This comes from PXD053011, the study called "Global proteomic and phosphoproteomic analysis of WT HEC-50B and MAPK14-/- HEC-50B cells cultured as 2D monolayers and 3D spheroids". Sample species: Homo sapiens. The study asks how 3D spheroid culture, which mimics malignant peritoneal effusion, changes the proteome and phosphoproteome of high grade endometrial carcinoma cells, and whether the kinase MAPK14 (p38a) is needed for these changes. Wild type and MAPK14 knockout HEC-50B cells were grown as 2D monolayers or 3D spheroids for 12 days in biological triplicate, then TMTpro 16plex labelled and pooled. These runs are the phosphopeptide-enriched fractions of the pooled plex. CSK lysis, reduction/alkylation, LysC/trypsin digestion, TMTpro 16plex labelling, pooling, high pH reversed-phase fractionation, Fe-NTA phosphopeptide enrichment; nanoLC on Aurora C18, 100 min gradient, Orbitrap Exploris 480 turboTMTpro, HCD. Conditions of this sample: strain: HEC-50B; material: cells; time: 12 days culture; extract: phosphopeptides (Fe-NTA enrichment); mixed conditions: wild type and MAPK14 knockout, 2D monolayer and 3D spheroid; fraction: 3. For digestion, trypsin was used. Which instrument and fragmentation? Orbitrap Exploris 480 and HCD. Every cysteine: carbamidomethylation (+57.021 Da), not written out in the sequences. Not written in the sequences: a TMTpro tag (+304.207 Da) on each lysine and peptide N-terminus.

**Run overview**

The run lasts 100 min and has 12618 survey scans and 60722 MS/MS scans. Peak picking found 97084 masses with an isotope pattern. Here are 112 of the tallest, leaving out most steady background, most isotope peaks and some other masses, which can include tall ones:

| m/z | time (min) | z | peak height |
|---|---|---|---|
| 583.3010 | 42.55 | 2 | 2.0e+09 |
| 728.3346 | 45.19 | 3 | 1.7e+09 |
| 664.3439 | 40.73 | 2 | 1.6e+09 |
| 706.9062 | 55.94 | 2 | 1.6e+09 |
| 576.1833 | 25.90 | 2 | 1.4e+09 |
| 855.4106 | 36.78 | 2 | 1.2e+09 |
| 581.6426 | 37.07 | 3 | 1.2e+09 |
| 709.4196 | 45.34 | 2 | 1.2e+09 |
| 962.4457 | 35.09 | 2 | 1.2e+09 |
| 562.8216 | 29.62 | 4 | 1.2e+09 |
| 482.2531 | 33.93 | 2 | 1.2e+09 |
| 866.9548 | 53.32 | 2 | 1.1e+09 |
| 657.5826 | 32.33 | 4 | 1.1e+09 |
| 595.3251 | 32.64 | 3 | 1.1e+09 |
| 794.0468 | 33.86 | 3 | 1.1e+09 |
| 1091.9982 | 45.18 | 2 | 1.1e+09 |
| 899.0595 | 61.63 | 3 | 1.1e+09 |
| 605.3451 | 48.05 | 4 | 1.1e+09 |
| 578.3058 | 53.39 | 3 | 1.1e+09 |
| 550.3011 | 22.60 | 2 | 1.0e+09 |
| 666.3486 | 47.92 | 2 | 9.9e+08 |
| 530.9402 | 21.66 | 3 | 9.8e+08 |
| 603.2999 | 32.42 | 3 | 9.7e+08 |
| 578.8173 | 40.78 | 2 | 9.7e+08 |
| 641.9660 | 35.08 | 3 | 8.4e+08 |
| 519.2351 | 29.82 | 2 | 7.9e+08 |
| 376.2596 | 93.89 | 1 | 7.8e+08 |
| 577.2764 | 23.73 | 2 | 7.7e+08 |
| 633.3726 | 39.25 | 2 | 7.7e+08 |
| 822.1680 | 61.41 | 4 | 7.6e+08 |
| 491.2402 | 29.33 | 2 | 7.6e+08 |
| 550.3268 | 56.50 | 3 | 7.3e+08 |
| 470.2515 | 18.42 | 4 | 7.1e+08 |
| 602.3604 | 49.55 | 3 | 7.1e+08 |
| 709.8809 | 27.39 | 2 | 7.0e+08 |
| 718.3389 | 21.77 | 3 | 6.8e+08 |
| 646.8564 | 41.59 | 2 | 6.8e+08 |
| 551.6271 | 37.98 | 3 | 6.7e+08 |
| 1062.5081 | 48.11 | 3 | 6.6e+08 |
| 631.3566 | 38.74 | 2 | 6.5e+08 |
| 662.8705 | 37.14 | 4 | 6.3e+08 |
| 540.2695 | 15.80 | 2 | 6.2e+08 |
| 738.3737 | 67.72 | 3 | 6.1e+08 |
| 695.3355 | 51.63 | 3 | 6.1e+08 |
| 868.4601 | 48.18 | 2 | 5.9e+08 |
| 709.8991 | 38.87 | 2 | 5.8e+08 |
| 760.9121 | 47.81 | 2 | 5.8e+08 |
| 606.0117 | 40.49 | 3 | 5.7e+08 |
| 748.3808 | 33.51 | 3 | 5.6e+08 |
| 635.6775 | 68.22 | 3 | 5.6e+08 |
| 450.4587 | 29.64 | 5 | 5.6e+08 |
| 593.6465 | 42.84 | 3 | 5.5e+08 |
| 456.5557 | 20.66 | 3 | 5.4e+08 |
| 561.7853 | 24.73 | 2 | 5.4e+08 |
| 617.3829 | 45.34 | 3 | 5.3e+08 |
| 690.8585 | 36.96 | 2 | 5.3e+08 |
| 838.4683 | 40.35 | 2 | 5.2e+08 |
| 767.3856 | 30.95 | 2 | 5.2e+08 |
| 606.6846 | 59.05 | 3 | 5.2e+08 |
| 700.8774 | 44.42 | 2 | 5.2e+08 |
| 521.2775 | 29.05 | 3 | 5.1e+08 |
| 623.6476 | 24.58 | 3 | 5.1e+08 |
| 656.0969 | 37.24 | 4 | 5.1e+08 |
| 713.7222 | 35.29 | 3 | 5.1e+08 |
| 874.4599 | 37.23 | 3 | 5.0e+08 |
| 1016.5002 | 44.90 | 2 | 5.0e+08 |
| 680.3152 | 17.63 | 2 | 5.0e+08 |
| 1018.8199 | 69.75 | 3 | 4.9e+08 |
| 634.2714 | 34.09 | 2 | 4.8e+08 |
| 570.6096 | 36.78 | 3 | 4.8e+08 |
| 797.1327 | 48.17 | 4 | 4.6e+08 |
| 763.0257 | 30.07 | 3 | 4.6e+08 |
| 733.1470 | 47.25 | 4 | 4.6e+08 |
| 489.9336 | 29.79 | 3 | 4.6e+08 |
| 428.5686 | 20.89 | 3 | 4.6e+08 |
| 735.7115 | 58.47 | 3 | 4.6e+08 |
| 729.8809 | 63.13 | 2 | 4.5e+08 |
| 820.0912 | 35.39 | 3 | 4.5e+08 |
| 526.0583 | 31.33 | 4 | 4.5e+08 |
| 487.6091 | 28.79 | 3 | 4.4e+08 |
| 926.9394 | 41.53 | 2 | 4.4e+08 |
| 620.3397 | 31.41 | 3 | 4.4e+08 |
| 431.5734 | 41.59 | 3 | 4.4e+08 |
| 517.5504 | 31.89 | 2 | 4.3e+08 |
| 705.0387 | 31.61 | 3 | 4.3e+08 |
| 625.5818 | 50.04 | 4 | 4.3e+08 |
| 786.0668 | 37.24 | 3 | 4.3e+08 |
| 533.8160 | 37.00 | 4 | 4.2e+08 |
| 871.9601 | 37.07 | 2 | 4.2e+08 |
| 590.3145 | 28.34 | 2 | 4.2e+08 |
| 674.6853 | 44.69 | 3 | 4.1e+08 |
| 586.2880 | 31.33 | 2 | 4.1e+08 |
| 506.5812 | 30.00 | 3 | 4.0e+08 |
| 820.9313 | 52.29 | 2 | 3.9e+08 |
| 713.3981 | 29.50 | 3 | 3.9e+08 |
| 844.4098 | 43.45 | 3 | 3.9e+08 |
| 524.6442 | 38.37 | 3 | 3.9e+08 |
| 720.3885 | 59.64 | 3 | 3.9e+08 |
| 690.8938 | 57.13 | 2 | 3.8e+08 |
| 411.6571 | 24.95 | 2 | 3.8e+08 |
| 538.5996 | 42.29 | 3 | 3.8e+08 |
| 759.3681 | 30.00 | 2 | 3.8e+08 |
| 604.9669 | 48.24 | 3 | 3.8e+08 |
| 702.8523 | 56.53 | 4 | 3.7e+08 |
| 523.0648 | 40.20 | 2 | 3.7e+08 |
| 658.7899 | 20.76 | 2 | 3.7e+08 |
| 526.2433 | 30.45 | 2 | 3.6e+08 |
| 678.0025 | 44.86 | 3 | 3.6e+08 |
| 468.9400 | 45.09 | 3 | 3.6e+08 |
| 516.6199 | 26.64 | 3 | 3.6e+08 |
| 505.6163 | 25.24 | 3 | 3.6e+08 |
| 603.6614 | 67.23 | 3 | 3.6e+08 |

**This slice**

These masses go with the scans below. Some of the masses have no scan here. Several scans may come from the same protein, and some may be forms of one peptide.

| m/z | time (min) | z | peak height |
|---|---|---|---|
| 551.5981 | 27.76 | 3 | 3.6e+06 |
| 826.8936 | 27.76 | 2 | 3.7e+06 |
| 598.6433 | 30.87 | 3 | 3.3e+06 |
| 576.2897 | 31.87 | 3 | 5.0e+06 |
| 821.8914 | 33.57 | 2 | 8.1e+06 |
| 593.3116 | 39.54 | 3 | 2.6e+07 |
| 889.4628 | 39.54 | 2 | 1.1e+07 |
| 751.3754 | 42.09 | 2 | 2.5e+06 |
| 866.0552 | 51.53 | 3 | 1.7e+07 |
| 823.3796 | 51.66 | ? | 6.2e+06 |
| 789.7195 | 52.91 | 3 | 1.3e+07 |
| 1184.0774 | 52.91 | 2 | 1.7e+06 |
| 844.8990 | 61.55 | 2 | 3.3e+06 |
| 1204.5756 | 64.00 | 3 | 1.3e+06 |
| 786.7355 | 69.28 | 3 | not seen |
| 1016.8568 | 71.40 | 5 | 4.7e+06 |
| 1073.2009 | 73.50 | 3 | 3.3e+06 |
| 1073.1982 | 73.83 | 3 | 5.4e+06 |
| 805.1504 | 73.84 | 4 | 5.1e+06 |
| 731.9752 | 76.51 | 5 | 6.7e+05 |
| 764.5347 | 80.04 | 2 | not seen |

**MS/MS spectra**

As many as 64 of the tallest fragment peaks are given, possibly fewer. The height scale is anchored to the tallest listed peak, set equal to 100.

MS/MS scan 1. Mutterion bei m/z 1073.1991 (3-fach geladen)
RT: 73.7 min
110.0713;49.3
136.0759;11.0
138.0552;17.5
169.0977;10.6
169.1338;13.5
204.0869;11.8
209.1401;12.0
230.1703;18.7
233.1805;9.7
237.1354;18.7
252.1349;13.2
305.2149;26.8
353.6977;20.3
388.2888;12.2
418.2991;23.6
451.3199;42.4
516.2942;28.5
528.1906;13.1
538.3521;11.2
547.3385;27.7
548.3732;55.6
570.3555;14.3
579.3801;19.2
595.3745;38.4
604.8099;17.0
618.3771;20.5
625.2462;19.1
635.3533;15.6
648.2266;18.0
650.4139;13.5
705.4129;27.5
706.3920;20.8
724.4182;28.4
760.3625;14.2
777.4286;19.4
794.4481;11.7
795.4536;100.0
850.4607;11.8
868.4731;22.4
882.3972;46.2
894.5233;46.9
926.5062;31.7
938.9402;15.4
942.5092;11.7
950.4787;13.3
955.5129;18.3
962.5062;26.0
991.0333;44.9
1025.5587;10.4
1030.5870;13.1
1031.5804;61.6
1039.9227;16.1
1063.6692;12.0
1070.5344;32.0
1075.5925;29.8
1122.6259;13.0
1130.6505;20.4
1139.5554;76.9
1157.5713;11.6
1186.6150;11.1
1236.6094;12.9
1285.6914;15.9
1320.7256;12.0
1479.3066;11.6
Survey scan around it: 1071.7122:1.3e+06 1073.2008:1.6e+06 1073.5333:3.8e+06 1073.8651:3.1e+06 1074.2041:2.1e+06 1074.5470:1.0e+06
Interpretation: LEASYSDS(+79.97)PPGEEDLLVHVAEGSK - confident
Fragment matches: imm H (110.0713), imm Y (136.0759), VH-CO internal (209.1401), VH internal (237.1354), PPG internal (252.1349), tag ion (305.2149), b1 (418.2991), y1 (451.3199), y7²⁺ (516.2942), PGEED internal (528.1906), y2 (538.3521), b2 (547.3385), y3 (595.3745), b3 (618.3771), PPGEED internal (625.2462), b4 (705.4129), y4 (724.4182), y5 (795.4536), b5-H2O (850.4607), b5 (868.4731), y6 (894.5233), y15²⁺ (942.5092), b6 (955.5129), y16²⁺ (991.0333), y7 (1031.5804), b7 (1070.5344), y8 (1130.6505), b8-H3PO4 (1139.5554), b9-H3PO4 (1236.6094)

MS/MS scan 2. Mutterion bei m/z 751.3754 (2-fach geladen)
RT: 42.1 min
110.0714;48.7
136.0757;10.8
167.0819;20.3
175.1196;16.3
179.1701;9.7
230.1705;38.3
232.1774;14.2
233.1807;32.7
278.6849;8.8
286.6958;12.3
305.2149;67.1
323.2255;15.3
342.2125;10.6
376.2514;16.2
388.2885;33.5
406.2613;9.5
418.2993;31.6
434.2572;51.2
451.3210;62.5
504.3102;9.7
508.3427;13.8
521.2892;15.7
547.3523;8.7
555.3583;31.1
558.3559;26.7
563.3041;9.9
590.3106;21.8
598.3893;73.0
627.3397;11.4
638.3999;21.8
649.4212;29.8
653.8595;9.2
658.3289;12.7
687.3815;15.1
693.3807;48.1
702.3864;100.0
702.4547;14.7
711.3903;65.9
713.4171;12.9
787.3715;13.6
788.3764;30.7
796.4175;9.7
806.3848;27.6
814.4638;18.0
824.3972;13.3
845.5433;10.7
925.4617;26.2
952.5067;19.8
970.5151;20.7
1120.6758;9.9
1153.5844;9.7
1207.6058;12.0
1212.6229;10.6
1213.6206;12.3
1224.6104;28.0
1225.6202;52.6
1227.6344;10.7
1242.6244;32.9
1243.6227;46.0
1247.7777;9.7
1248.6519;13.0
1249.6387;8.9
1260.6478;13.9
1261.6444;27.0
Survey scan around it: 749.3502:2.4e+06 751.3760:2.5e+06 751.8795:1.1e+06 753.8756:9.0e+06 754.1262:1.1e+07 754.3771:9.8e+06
Interpretation: ESS(+79.97)TDFK - probable
Fragment matches: tag ion (305.2149), a1 (406.2613), b1 (434.2572), y1 (451.3210), b2 (521.2892), b3-H3PO4 (590.3106), y2 (598.3893), p-H3PO4²⁺ (702.3864), y3 (713.4171), b5-H3PO4 (806.3848), y4 (814.4638), y6-H3PO4 (970.5151)

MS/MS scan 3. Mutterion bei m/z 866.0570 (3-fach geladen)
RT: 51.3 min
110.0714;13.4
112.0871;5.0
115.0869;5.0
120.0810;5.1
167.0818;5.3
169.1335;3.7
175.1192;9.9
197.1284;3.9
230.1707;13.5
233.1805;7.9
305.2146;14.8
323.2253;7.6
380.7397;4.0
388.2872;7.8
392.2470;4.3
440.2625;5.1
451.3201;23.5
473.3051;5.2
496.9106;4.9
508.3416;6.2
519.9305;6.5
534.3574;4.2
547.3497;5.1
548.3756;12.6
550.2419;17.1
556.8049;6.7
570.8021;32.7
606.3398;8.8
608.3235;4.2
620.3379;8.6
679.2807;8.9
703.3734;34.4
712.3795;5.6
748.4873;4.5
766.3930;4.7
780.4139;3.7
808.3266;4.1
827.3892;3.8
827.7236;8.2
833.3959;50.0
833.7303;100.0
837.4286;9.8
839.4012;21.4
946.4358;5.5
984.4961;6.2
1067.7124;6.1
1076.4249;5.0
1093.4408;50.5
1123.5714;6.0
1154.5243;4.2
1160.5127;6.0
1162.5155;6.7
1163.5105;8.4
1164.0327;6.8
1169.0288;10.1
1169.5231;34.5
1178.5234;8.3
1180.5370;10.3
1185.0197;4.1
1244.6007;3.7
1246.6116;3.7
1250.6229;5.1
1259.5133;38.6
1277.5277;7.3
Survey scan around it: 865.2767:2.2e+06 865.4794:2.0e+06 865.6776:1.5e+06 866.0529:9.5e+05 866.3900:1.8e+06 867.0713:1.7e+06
Interpretation: SSETGAFRVPS(+79.97)PGMEEAGCSR - confident
Fragment matches: imm R-NH3 (112.0871), imm F (120.0810), VP-CO internal (169.1335), y1 (175.1192), VP internal (197.1284), tag ion (305.2146), b1 (392.2470), y5 (550.2419), b8²⁺ (570.8021), b3 (608.3235), b9²⁺ (620.3379), y6 (679.2807), b11-H3PO4²⁺ (703.3734), b5 (766.3930), b13-H3PO4²⁺ (780.4139), y7 (808.3266), p-H3PO4³⁺ (833.3959), p-H3PO4³⁺ 13C (833.7303), b6 (837.4286), b7 (984.4961), y10-NH3 (1076.4249), y10 (1093.4408), b8-NH3 (1123.5714), y12-H3PO4 (1259.5133)

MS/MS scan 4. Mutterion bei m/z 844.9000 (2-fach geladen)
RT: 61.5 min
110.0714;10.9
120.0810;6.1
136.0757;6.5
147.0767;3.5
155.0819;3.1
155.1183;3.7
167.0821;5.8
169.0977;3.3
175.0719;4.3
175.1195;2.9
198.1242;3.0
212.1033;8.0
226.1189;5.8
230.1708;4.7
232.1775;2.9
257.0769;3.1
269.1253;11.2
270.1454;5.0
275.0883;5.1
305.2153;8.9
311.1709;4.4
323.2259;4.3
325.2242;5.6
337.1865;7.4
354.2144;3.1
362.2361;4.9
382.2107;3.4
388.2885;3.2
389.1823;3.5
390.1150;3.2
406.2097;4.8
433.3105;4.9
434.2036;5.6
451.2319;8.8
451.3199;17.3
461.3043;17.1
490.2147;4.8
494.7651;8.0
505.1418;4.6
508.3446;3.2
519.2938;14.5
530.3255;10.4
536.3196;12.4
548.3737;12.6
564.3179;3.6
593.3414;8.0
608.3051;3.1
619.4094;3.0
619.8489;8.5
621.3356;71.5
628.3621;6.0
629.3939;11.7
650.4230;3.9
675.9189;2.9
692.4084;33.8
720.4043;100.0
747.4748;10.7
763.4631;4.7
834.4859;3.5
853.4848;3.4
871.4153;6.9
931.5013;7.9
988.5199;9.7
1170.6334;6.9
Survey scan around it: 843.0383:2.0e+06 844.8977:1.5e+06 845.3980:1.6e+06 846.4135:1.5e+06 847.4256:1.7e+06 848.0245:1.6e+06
Interpretation: GVCVPNGLS(+79.97)LSSD - possible; or GVCVPNGLSLS(+79.97)SD - unlikely; or GVCVPNGLSLSS(+79.97)D - unlikely
The site of the modification is ambiguous.
Fragment matches (first sequence): SS-CO internal (147.0767), SS internal (175.0719), PN internal (212.1033), PNG internal (269.1253), tag ion (305.2153), VPN internal (311.1709), b1 (362.2361), PNGL internal (382.2107), a2 (433.3105), b2 (461.3043), y5-H3PO4 (490.2147), a3 (593.3414), b3 (621.3356), a4 (692.4084), b4 (720.4043), y9-H3PO4 (871.4153), b6 (931.5013), b7 (988.5199), b9-H3PO4 (1170.6334)

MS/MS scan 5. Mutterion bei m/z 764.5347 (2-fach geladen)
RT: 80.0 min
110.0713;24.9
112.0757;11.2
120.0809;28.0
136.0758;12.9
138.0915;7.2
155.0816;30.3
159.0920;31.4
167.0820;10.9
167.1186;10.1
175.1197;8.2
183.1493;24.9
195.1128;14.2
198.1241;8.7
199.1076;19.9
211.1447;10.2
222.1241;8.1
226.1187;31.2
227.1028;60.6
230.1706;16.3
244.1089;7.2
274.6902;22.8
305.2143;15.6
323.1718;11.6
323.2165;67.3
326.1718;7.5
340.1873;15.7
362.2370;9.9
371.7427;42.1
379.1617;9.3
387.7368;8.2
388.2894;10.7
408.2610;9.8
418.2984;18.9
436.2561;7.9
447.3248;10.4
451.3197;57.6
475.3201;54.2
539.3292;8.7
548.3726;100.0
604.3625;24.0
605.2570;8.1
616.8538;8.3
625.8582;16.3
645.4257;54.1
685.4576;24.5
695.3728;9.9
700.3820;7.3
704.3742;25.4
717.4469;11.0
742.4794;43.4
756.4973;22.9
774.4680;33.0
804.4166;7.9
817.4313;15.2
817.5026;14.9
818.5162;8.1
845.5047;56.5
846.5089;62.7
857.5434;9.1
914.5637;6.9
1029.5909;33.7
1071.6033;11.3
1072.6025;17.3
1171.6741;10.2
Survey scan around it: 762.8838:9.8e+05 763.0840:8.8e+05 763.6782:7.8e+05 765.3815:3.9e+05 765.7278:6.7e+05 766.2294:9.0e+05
Interpretation: unidentified

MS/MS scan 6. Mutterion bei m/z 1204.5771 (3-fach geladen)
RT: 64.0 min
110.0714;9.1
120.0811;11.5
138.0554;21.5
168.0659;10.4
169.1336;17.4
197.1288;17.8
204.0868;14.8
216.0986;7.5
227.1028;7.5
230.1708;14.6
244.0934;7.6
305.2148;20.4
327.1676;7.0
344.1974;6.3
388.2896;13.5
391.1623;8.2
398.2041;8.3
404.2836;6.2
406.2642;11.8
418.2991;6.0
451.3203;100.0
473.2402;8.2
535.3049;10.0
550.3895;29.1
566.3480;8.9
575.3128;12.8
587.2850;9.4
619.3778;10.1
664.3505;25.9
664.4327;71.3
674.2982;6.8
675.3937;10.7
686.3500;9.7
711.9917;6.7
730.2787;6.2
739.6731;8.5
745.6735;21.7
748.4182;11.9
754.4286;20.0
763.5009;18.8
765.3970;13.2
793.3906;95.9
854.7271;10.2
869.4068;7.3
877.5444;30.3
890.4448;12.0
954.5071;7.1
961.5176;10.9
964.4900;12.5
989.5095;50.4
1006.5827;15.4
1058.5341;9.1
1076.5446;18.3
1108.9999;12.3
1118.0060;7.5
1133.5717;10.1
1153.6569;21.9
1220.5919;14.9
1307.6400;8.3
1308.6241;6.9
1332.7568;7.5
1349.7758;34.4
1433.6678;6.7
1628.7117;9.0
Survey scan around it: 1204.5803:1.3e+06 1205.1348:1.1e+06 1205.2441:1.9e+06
Interpretation: TEEEPVSGSSGS(+79.97)WDQSSQPVFENVNVK - possible; or TEEEPVSGSSGSWDQS(+79.97)SQPVFENVNVK - unlikely; or TEEEPVSGSSGSWDQSS(+79.97)QPVFENVNVK - unlikely; or TEEEPVSGSS(+79.97)GSWDQSSQPVFENVNVK - unlikely
The site of the modification is ambiguous.
Fragment matches (first sequence): imm F (120.0811), PV-CO internal (169.1336), PV internal (197.1288), QS internal (216.0986), EP internal (227.1028), DQ internal (244.0934), tag ion (305.2148), PVF internal (344.1974), FEN internal (391.1623), b1 (406.2642), y1 (451.3203), PVFE internal (473.2402), b2 (535.3049), y2 (550.3895), PVFEN internal (587.2850), b3 (664.3505), y3 (664.4327), y9²⁺ (675.3937), PVFENV internal (686.3500), y4 (763.5009), a4 (765.3970), b4 (793.3906), y5 (877.5444), b5 (890.4448), a6 (961.5176), b6 (989.5095), y6 (1006.5827), b7-H2O (1058.5341), b7 (1076.5446), b8 (1133.5717), y7 (1153.6569), b9 (1220.5919), b10 (1307.6400), y9-NH3 (1332.7568), y9 (1349.7758), b12-H3PO4 (1433.6678)

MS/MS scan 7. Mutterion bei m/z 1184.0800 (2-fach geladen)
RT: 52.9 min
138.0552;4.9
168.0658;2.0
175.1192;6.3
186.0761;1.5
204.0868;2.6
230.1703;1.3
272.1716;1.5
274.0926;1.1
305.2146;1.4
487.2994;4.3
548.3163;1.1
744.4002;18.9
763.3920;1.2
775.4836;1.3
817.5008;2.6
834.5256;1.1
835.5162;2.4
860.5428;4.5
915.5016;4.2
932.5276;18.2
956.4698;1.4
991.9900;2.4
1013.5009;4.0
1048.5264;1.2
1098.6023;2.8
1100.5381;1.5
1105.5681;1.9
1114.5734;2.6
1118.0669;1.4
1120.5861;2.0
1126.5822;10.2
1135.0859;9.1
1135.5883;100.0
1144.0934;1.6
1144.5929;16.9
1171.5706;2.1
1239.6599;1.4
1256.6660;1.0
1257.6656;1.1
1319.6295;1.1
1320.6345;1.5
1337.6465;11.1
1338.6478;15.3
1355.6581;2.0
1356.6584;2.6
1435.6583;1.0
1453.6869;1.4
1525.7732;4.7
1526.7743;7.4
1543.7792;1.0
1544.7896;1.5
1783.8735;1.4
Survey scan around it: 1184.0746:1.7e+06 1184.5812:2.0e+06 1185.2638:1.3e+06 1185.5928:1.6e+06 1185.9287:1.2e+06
Interpretation: GWLRDPS(+79.97)ASPGDAGEQAIR - confident
Fragment matches: y1 (175.1192), tag ion (305.2146), y4 (487.2994), b2 (548.3163), y7 (744.4002), b12-H3PO4²⁺ (763.3920), b4 (817.5008), b5-NH3 (915.5016), b5 (932.5276), y10 (1013.5009), b7-H3PO4 (1098.6023), y11 (1100.5381), p-H3PO4²⁺ (1135.0859), y12 (1171.5706), b9-H3PO4 (1256.6660), b9-H3PO4 13C (1257.6656), b12-H3PO4 (1525.7732), b12-H3PO4 13C (1526.7743)

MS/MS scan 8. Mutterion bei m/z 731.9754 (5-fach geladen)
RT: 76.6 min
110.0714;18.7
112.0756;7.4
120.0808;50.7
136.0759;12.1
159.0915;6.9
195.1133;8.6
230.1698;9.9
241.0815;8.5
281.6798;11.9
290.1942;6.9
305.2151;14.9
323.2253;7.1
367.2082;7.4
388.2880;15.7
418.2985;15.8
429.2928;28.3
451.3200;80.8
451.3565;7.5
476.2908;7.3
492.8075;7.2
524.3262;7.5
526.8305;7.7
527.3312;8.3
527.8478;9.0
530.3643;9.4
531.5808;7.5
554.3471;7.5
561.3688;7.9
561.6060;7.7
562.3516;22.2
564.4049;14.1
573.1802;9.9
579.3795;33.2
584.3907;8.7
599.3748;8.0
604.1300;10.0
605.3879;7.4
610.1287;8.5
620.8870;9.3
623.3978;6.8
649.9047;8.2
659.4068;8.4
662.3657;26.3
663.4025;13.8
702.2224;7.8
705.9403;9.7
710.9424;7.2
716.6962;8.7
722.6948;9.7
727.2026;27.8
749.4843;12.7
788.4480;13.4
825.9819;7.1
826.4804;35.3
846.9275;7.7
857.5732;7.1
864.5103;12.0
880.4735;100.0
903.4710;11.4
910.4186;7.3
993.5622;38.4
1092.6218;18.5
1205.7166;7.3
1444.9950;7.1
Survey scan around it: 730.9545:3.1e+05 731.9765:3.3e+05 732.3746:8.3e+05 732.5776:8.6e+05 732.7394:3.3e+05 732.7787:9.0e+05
Interpretation: LEDAFIVIS(+79.97)DSDGEEPKEEN(+0.98)GLQK - probable
Fragment matches: imm F (120.0808), y2-NH3²⁺ (281.6798), y2²⁺ (290.1942), tag ion (305.2151), b1 (418.2985), y1 (451.3200), PK internal (530.3643), y2-H2O (561.3688), y2-NH3 (562.3516), y2 (579.3795), EPK internal (659.4068), b3 (662.3657), y4 (749.4843), EEPK internal (788.4480), y9²⁺ (826.4804), y5 (864.5103), b5 (880.4735), PKEEN(+0.98) internal (903.4710), b6 (993.5622), b7 (1092.6218), b8 (1205.7166)

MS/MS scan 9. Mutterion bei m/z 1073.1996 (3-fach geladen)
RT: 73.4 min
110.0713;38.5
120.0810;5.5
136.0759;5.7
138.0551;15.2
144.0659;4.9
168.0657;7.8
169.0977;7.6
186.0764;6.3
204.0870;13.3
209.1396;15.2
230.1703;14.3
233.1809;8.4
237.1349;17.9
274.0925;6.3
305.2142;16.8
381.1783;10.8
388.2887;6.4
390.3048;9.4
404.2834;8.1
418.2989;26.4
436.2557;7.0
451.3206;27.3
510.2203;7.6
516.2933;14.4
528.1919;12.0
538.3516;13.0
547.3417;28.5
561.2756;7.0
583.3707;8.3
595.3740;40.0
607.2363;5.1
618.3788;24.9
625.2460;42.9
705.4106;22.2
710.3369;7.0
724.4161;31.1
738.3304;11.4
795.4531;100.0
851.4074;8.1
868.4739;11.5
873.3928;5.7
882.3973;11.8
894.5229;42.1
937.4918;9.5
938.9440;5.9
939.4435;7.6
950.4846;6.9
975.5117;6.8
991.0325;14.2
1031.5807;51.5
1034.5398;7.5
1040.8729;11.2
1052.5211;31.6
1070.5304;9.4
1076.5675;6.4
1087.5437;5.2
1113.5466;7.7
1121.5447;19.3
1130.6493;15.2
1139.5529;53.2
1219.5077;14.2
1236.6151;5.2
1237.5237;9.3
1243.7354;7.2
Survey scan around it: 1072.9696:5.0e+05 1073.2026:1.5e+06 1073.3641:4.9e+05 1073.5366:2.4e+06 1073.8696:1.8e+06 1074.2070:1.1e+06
The same precursor as scan 1 and at about the same time. Recurring here: scan 1's y3, y4, y5, y6, y7, y7²⁺, y8 and y16²⁺.
Interpretation: LEASYSDS(+79.97)PPGEEDLLVHVAEGSK - likely; or LEASYS(+79.97)DSPPGEEDLLVHVAEGSK - unlikely
The site of the modification is ambiguous.
Fragment matches (first sequence): imm H (110.0713), imm Y (136.0759), VH-CO internal (209.1396), VH internal (237.1349), tag ion (305.2142), PPGE internal (381.1783), a1 (390.3048), b1 (418.2989), y1 (451.3206), PPGEE internal (510.2203), y7²⁺ (516.2933), PGEED internal (528.1919), y2 (538.3516), b2 (547.3417), y3 (595.3740), b3 (618.3788), PPGEED internal (625.2460), b4 (705.4106), y4 (724.4161), y5 (795.4531), b5 (868.4739), y6 (894.5229), b6-H2O (937.4918), y16²⁺ (991.0325), y7 (1031.5807), b7-H2O (1052.5211), b7 (1070.5304), b18-H3PO4²⁺ (1113.5466), y8 (1130.6493), b8-H3PO4 (1139.5529), b9-H3PO4 (1236.6151), b8 (1237.5237), y9 (1243.7354)

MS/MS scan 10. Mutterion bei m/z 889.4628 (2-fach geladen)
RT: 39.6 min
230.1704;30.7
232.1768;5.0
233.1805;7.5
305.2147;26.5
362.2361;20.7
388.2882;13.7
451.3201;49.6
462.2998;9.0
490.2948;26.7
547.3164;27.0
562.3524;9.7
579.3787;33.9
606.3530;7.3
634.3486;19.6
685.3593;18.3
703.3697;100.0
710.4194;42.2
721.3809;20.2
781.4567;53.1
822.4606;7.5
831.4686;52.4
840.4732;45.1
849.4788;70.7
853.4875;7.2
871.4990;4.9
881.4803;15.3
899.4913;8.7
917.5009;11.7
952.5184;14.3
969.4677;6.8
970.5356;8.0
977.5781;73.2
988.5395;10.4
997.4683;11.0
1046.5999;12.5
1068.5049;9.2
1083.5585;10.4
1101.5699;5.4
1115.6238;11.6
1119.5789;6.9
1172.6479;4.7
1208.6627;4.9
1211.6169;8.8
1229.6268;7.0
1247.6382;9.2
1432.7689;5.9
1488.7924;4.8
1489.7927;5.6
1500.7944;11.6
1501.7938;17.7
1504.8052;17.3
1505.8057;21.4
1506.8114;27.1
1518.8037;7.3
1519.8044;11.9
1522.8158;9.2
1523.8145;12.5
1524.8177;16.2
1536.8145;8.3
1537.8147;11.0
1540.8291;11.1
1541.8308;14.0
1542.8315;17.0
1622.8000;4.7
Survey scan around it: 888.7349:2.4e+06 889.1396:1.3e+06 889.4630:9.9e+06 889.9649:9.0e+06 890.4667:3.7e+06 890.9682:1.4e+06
Interpretation: GQGSS(+79.97)PVAMQK - confident
Fragment matches: tag ion (305.2147), b1 (362.2361), y1 (451.3201), a2 (462.2998), b2 (490.2948), b3 (547.3164), y2-NH3 (562.3524), y2 (579.3787), a4 (606.3530), b4 (634.3486), b5-H3PO4 (703.3697), y3 (710.4194), y4 (781.4567), p-H3PO4²⁺ (840.4732), b7-H3PO4 (899.4913), a7 (969.4677), b8-H3PO4 (970.5356), y6 (977.5781), b7 (997.4683), y7-H3PO4 (1046.5999), b8 (1068.5049), b9-H3PO4 (1101.5699), b10-H3PO4 (1229.6268)

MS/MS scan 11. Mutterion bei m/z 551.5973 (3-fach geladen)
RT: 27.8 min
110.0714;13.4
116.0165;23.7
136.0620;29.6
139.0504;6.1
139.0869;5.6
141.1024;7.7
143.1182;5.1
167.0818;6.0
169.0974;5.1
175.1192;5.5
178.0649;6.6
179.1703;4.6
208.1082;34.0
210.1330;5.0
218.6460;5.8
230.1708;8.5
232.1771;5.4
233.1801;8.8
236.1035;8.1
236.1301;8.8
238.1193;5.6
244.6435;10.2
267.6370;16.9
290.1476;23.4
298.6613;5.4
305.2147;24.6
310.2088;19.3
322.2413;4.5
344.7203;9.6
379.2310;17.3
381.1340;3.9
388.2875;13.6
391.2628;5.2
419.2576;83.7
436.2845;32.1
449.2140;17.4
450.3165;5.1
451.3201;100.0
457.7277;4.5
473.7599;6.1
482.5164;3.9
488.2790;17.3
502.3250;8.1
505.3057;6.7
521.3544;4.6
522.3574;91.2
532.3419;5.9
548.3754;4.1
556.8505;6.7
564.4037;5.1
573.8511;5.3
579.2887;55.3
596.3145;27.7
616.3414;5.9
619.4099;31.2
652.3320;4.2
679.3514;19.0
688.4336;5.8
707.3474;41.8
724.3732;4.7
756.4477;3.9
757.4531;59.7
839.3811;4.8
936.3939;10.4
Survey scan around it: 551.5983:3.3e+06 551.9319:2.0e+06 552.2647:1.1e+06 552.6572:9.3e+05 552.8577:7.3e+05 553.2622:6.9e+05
Interpretation: NCQCS(+79.97)PAK - confident
Fragment matches: PA-CO internal (141.1024), PA internal (169.0974), tag ion (305.2147), y3²⁺ (310.2088), y4-H3PO4²⁺ (344.7203), a1 (391.2628), b1 (419.2576), y1 (451.3201), y2 (522.3574), b2 (579.2887), y3 (619.4099), a3 (679.3514), y4-H3PO4 (688.4336), b3 (707.3474), b5-H3PO4 (936.3939)

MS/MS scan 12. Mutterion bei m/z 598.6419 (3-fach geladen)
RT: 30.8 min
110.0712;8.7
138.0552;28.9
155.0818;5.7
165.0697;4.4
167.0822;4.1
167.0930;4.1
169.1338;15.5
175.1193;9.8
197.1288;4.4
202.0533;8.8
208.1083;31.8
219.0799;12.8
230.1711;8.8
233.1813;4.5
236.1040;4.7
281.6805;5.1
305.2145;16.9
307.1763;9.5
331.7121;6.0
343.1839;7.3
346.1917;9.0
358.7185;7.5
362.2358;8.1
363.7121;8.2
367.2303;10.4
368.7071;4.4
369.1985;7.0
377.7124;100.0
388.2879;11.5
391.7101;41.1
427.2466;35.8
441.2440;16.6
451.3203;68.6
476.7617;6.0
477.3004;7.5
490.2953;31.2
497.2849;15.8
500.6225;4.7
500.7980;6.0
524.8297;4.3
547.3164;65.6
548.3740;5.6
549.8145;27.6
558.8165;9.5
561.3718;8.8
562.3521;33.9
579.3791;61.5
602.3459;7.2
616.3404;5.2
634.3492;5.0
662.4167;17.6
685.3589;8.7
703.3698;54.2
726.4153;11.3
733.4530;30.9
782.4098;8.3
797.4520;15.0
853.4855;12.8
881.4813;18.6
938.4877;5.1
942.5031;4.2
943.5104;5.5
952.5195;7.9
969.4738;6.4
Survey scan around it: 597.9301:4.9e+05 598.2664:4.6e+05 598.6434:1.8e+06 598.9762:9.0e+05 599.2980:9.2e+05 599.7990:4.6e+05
Compared with scan 10, the neutral mass is about 15.99 Da heavier. The peaks in common include scan 10's b1, b2, b3, b4, y1 and y2. Moved by the same mass: scan 10's y3 to 726.4153, y4 to 797.4520.
Interpretation: GQGSS(+79.97)PVAM(+15.99)QK - confident
Fragment matches: y2-NH3²⁺ (281.6805), tag ion (305.2145), y3-CH4SO²⁺ (331.7121), b1 (362.2358), y3²⁺ (363.7121), y1 (451.3203), b2 (490.2953), y6²⁺ (497.2849), b3 (547.3164), y2-H2O (561.3718), y2-NH3 (562.3521), y2 (579.3791), b4-H2O (616.3404), b4 (634.3492), y3-CH4SO (662.4167), b5-H3PO4 (703.3698), y3 (726.4153), y4-CH4SO (733.4530), y4 (797.4520)

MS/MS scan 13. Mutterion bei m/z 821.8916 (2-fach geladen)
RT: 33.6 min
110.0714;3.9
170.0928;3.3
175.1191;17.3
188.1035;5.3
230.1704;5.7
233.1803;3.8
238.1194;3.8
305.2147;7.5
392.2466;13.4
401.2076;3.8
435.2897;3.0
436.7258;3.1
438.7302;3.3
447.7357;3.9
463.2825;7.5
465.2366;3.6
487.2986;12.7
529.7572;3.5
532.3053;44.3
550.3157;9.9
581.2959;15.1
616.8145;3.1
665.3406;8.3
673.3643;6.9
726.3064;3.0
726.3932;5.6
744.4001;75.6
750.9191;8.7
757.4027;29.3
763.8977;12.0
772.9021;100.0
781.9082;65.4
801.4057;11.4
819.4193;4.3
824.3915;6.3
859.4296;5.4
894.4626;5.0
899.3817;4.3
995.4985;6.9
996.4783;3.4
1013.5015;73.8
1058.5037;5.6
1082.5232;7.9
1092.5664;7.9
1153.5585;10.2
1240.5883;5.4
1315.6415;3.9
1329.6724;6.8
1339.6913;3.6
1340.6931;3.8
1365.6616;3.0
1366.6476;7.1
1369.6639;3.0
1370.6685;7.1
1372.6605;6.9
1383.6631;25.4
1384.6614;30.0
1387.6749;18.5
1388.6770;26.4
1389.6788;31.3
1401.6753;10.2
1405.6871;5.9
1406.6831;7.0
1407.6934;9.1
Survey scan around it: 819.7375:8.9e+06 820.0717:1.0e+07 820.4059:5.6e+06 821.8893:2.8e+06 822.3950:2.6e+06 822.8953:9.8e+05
Compared with scan 7, this peptide measures about 724.38 Da lighter. The peaks in common include that scan's y1, y4, y7 and y10.
Interpretation: SAS(+79.97)PGDAGEQAIR - confident
Fragment matches: y1 (175.1191), tag ion (305.2147), b1 (392.2466), a2 (435.2897), b2 (463.2825), y4 (487.2986), b3-H3PO4 (532.3053), y6 (673.3643), y7-H2O (726.3932), y7 (744.4001), p-H3PO4²⁺ (772.9021), b6-H3PO4 (801.4057), y8 (859.4296), b6 (899.3817), y10-H2O (995.4985), y10-NH3 (996.4783), y10 (1013.5015), b9-H3PO4 (1058.5037), y11-H3PO4 (1082.5232), y12-H3PO4 (1153.5585)

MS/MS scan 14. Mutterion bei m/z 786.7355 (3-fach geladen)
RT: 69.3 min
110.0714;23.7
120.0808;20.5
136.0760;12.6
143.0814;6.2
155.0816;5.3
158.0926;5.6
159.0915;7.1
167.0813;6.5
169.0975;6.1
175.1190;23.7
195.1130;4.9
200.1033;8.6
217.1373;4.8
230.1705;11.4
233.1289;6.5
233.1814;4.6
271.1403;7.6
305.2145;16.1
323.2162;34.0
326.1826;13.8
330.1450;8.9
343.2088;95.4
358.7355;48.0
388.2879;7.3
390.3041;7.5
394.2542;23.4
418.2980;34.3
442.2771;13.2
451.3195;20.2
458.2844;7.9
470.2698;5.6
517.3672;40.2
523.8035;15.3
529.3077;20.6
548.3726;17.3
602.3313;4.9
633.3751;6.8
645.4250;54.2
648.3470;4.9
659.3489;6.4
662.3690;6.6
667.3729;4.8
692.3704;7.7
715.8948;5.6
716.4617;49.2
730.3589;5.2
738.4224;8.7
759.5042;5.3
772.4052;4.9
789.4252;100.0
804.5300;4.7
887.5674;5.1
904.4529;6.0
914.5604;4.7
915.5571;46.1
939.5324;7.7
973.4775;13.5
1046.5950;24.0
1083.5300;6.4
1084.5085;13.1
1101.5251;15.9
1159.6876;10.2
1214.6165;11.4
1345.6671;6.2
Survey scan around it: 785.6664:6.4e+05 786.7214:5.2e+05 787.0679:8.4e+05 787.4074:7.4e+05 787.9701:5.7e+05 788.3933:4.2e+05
Interpretation: LVQAAQMLQS(+79.97)DPYSVPAR - confident
Fragment matches: imm Y (136.0760), AA internal (143.0814), y1-NH3 (158.0926), PA internal (169.0975), y1 (175.1190), QA internal (200.1033), QAA internal (271.1403), tag ion (305.2145), y3-NH3 (326.1826), y3 (343.2088), a1 (390.3041), b1 (418.2980), y4 (442.2771), b2 (517.3672), y5 (529.3077), b3 (645.4250), y6 (692.3704), b4 (716.4617), y7-NH3 (772.4052), y7 (789.4252), a6 (887.5674), y8 (904.4529), b6 (915.5571), y9-H3PO4 (973.4775), b7 (1046.5950), y10-H3PO4 (1101.5251), b8 (1159.6876), y11-H3PO4 (1214.6165), y12-H3PO4 (1345.6671)

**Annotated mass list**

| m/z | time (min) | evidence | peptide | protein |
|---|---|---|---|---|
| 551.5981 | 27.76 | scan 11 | NCQCS(+79.97)PAK | SLC26A2 |
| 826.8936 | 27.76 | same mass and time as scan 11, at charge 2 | NCQCS(+79.97)PAK | SLC26A2 |
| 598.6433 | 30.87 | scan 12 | GQGSS(+79.97)PVAM(+15.99)QK | VCL |
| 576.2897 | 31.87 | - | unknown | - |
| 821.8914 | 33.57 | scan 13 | SAS(+79.97)PGDAGEQAIR | VCL |
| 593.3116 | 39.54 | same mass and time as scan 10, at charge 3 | GQGSS(+79.97)PVAMQK | VCL |
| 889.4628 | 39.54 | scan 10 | GQGSS(+79.97)PVAMQK | VCL |
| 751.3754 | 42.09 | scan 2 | ESS(+79.97)TDFK | SLC26A2 |
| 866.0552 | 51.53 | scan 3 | SSETGAFRVPS(+79.97)PGMEEAGCSR | UIMC1 |
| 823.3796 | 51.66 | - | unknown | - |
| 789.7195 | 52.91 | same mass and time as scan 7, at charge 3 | GWLRDPS(+79.97)ASPGDAGEQAIR | VCL |
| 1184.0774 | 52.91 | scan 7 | GWLRDPS(+79.97)ASPGDAGEQAIR | VCL |
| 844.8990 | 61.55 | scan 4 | GVCVPNGLS(+79.97)LSSD (site uncertain) | SLC26A2 |
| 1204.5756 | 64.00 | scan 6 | TEEEPVSGSSGS(+79.97)WDQSSQPVFENVNVK (site uncertain) | UIMC1 |
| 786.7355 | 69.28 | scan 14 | LVQAAQMLQS(+79.97)DPYSVPAR | VCL |
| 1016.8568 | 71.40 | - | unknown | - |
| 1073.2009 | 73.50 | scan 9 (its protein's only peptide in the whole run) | LEASYSDS(+79.97)PPGEEDLLVHVAEGSK (site uncertain) | ATG9A (rests on one peptide) |
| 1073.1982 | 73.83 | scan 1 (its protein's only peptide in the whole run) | LEASYSDS(+79.97)PPGEEDLLVHVAEGSK | ATG9A (rests on one peptide) |
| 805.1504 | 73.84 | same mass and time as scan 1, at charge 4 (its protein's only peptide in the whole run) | LEASYSDS(+79.97)PPGEEDLLVHVAEGSK | ATG9A (rests on one peptide) |
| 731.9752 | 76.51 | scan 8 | LEDAFIVIS(+79.97)DSDGEEPKEEN(+0.98)GLQK | UIMC1 |
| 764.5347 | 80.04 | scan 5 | unknown | - |

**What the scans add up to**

- Scans 2, 4 and 11: 3 peptides of Sulfate transporter (SLC26A2, P50443). These scans cover residues 34-40, 77-84 and 727-739 of its 739 residues.
- Scans 3, 6 and 8: 3 peptides of BRCA1-A complex subunit RAP80 (UIMC1, Q96RL1). These scans cover residues 36-59, 189-215 and 643-663 of its 719 residues.
- Scans 7, 10, 12, 13 and 14: 4 peptides of Vinculin (VCL, P18206). These scans cover residues 88-105, 282-300 and 342-352 of its 1134 residues.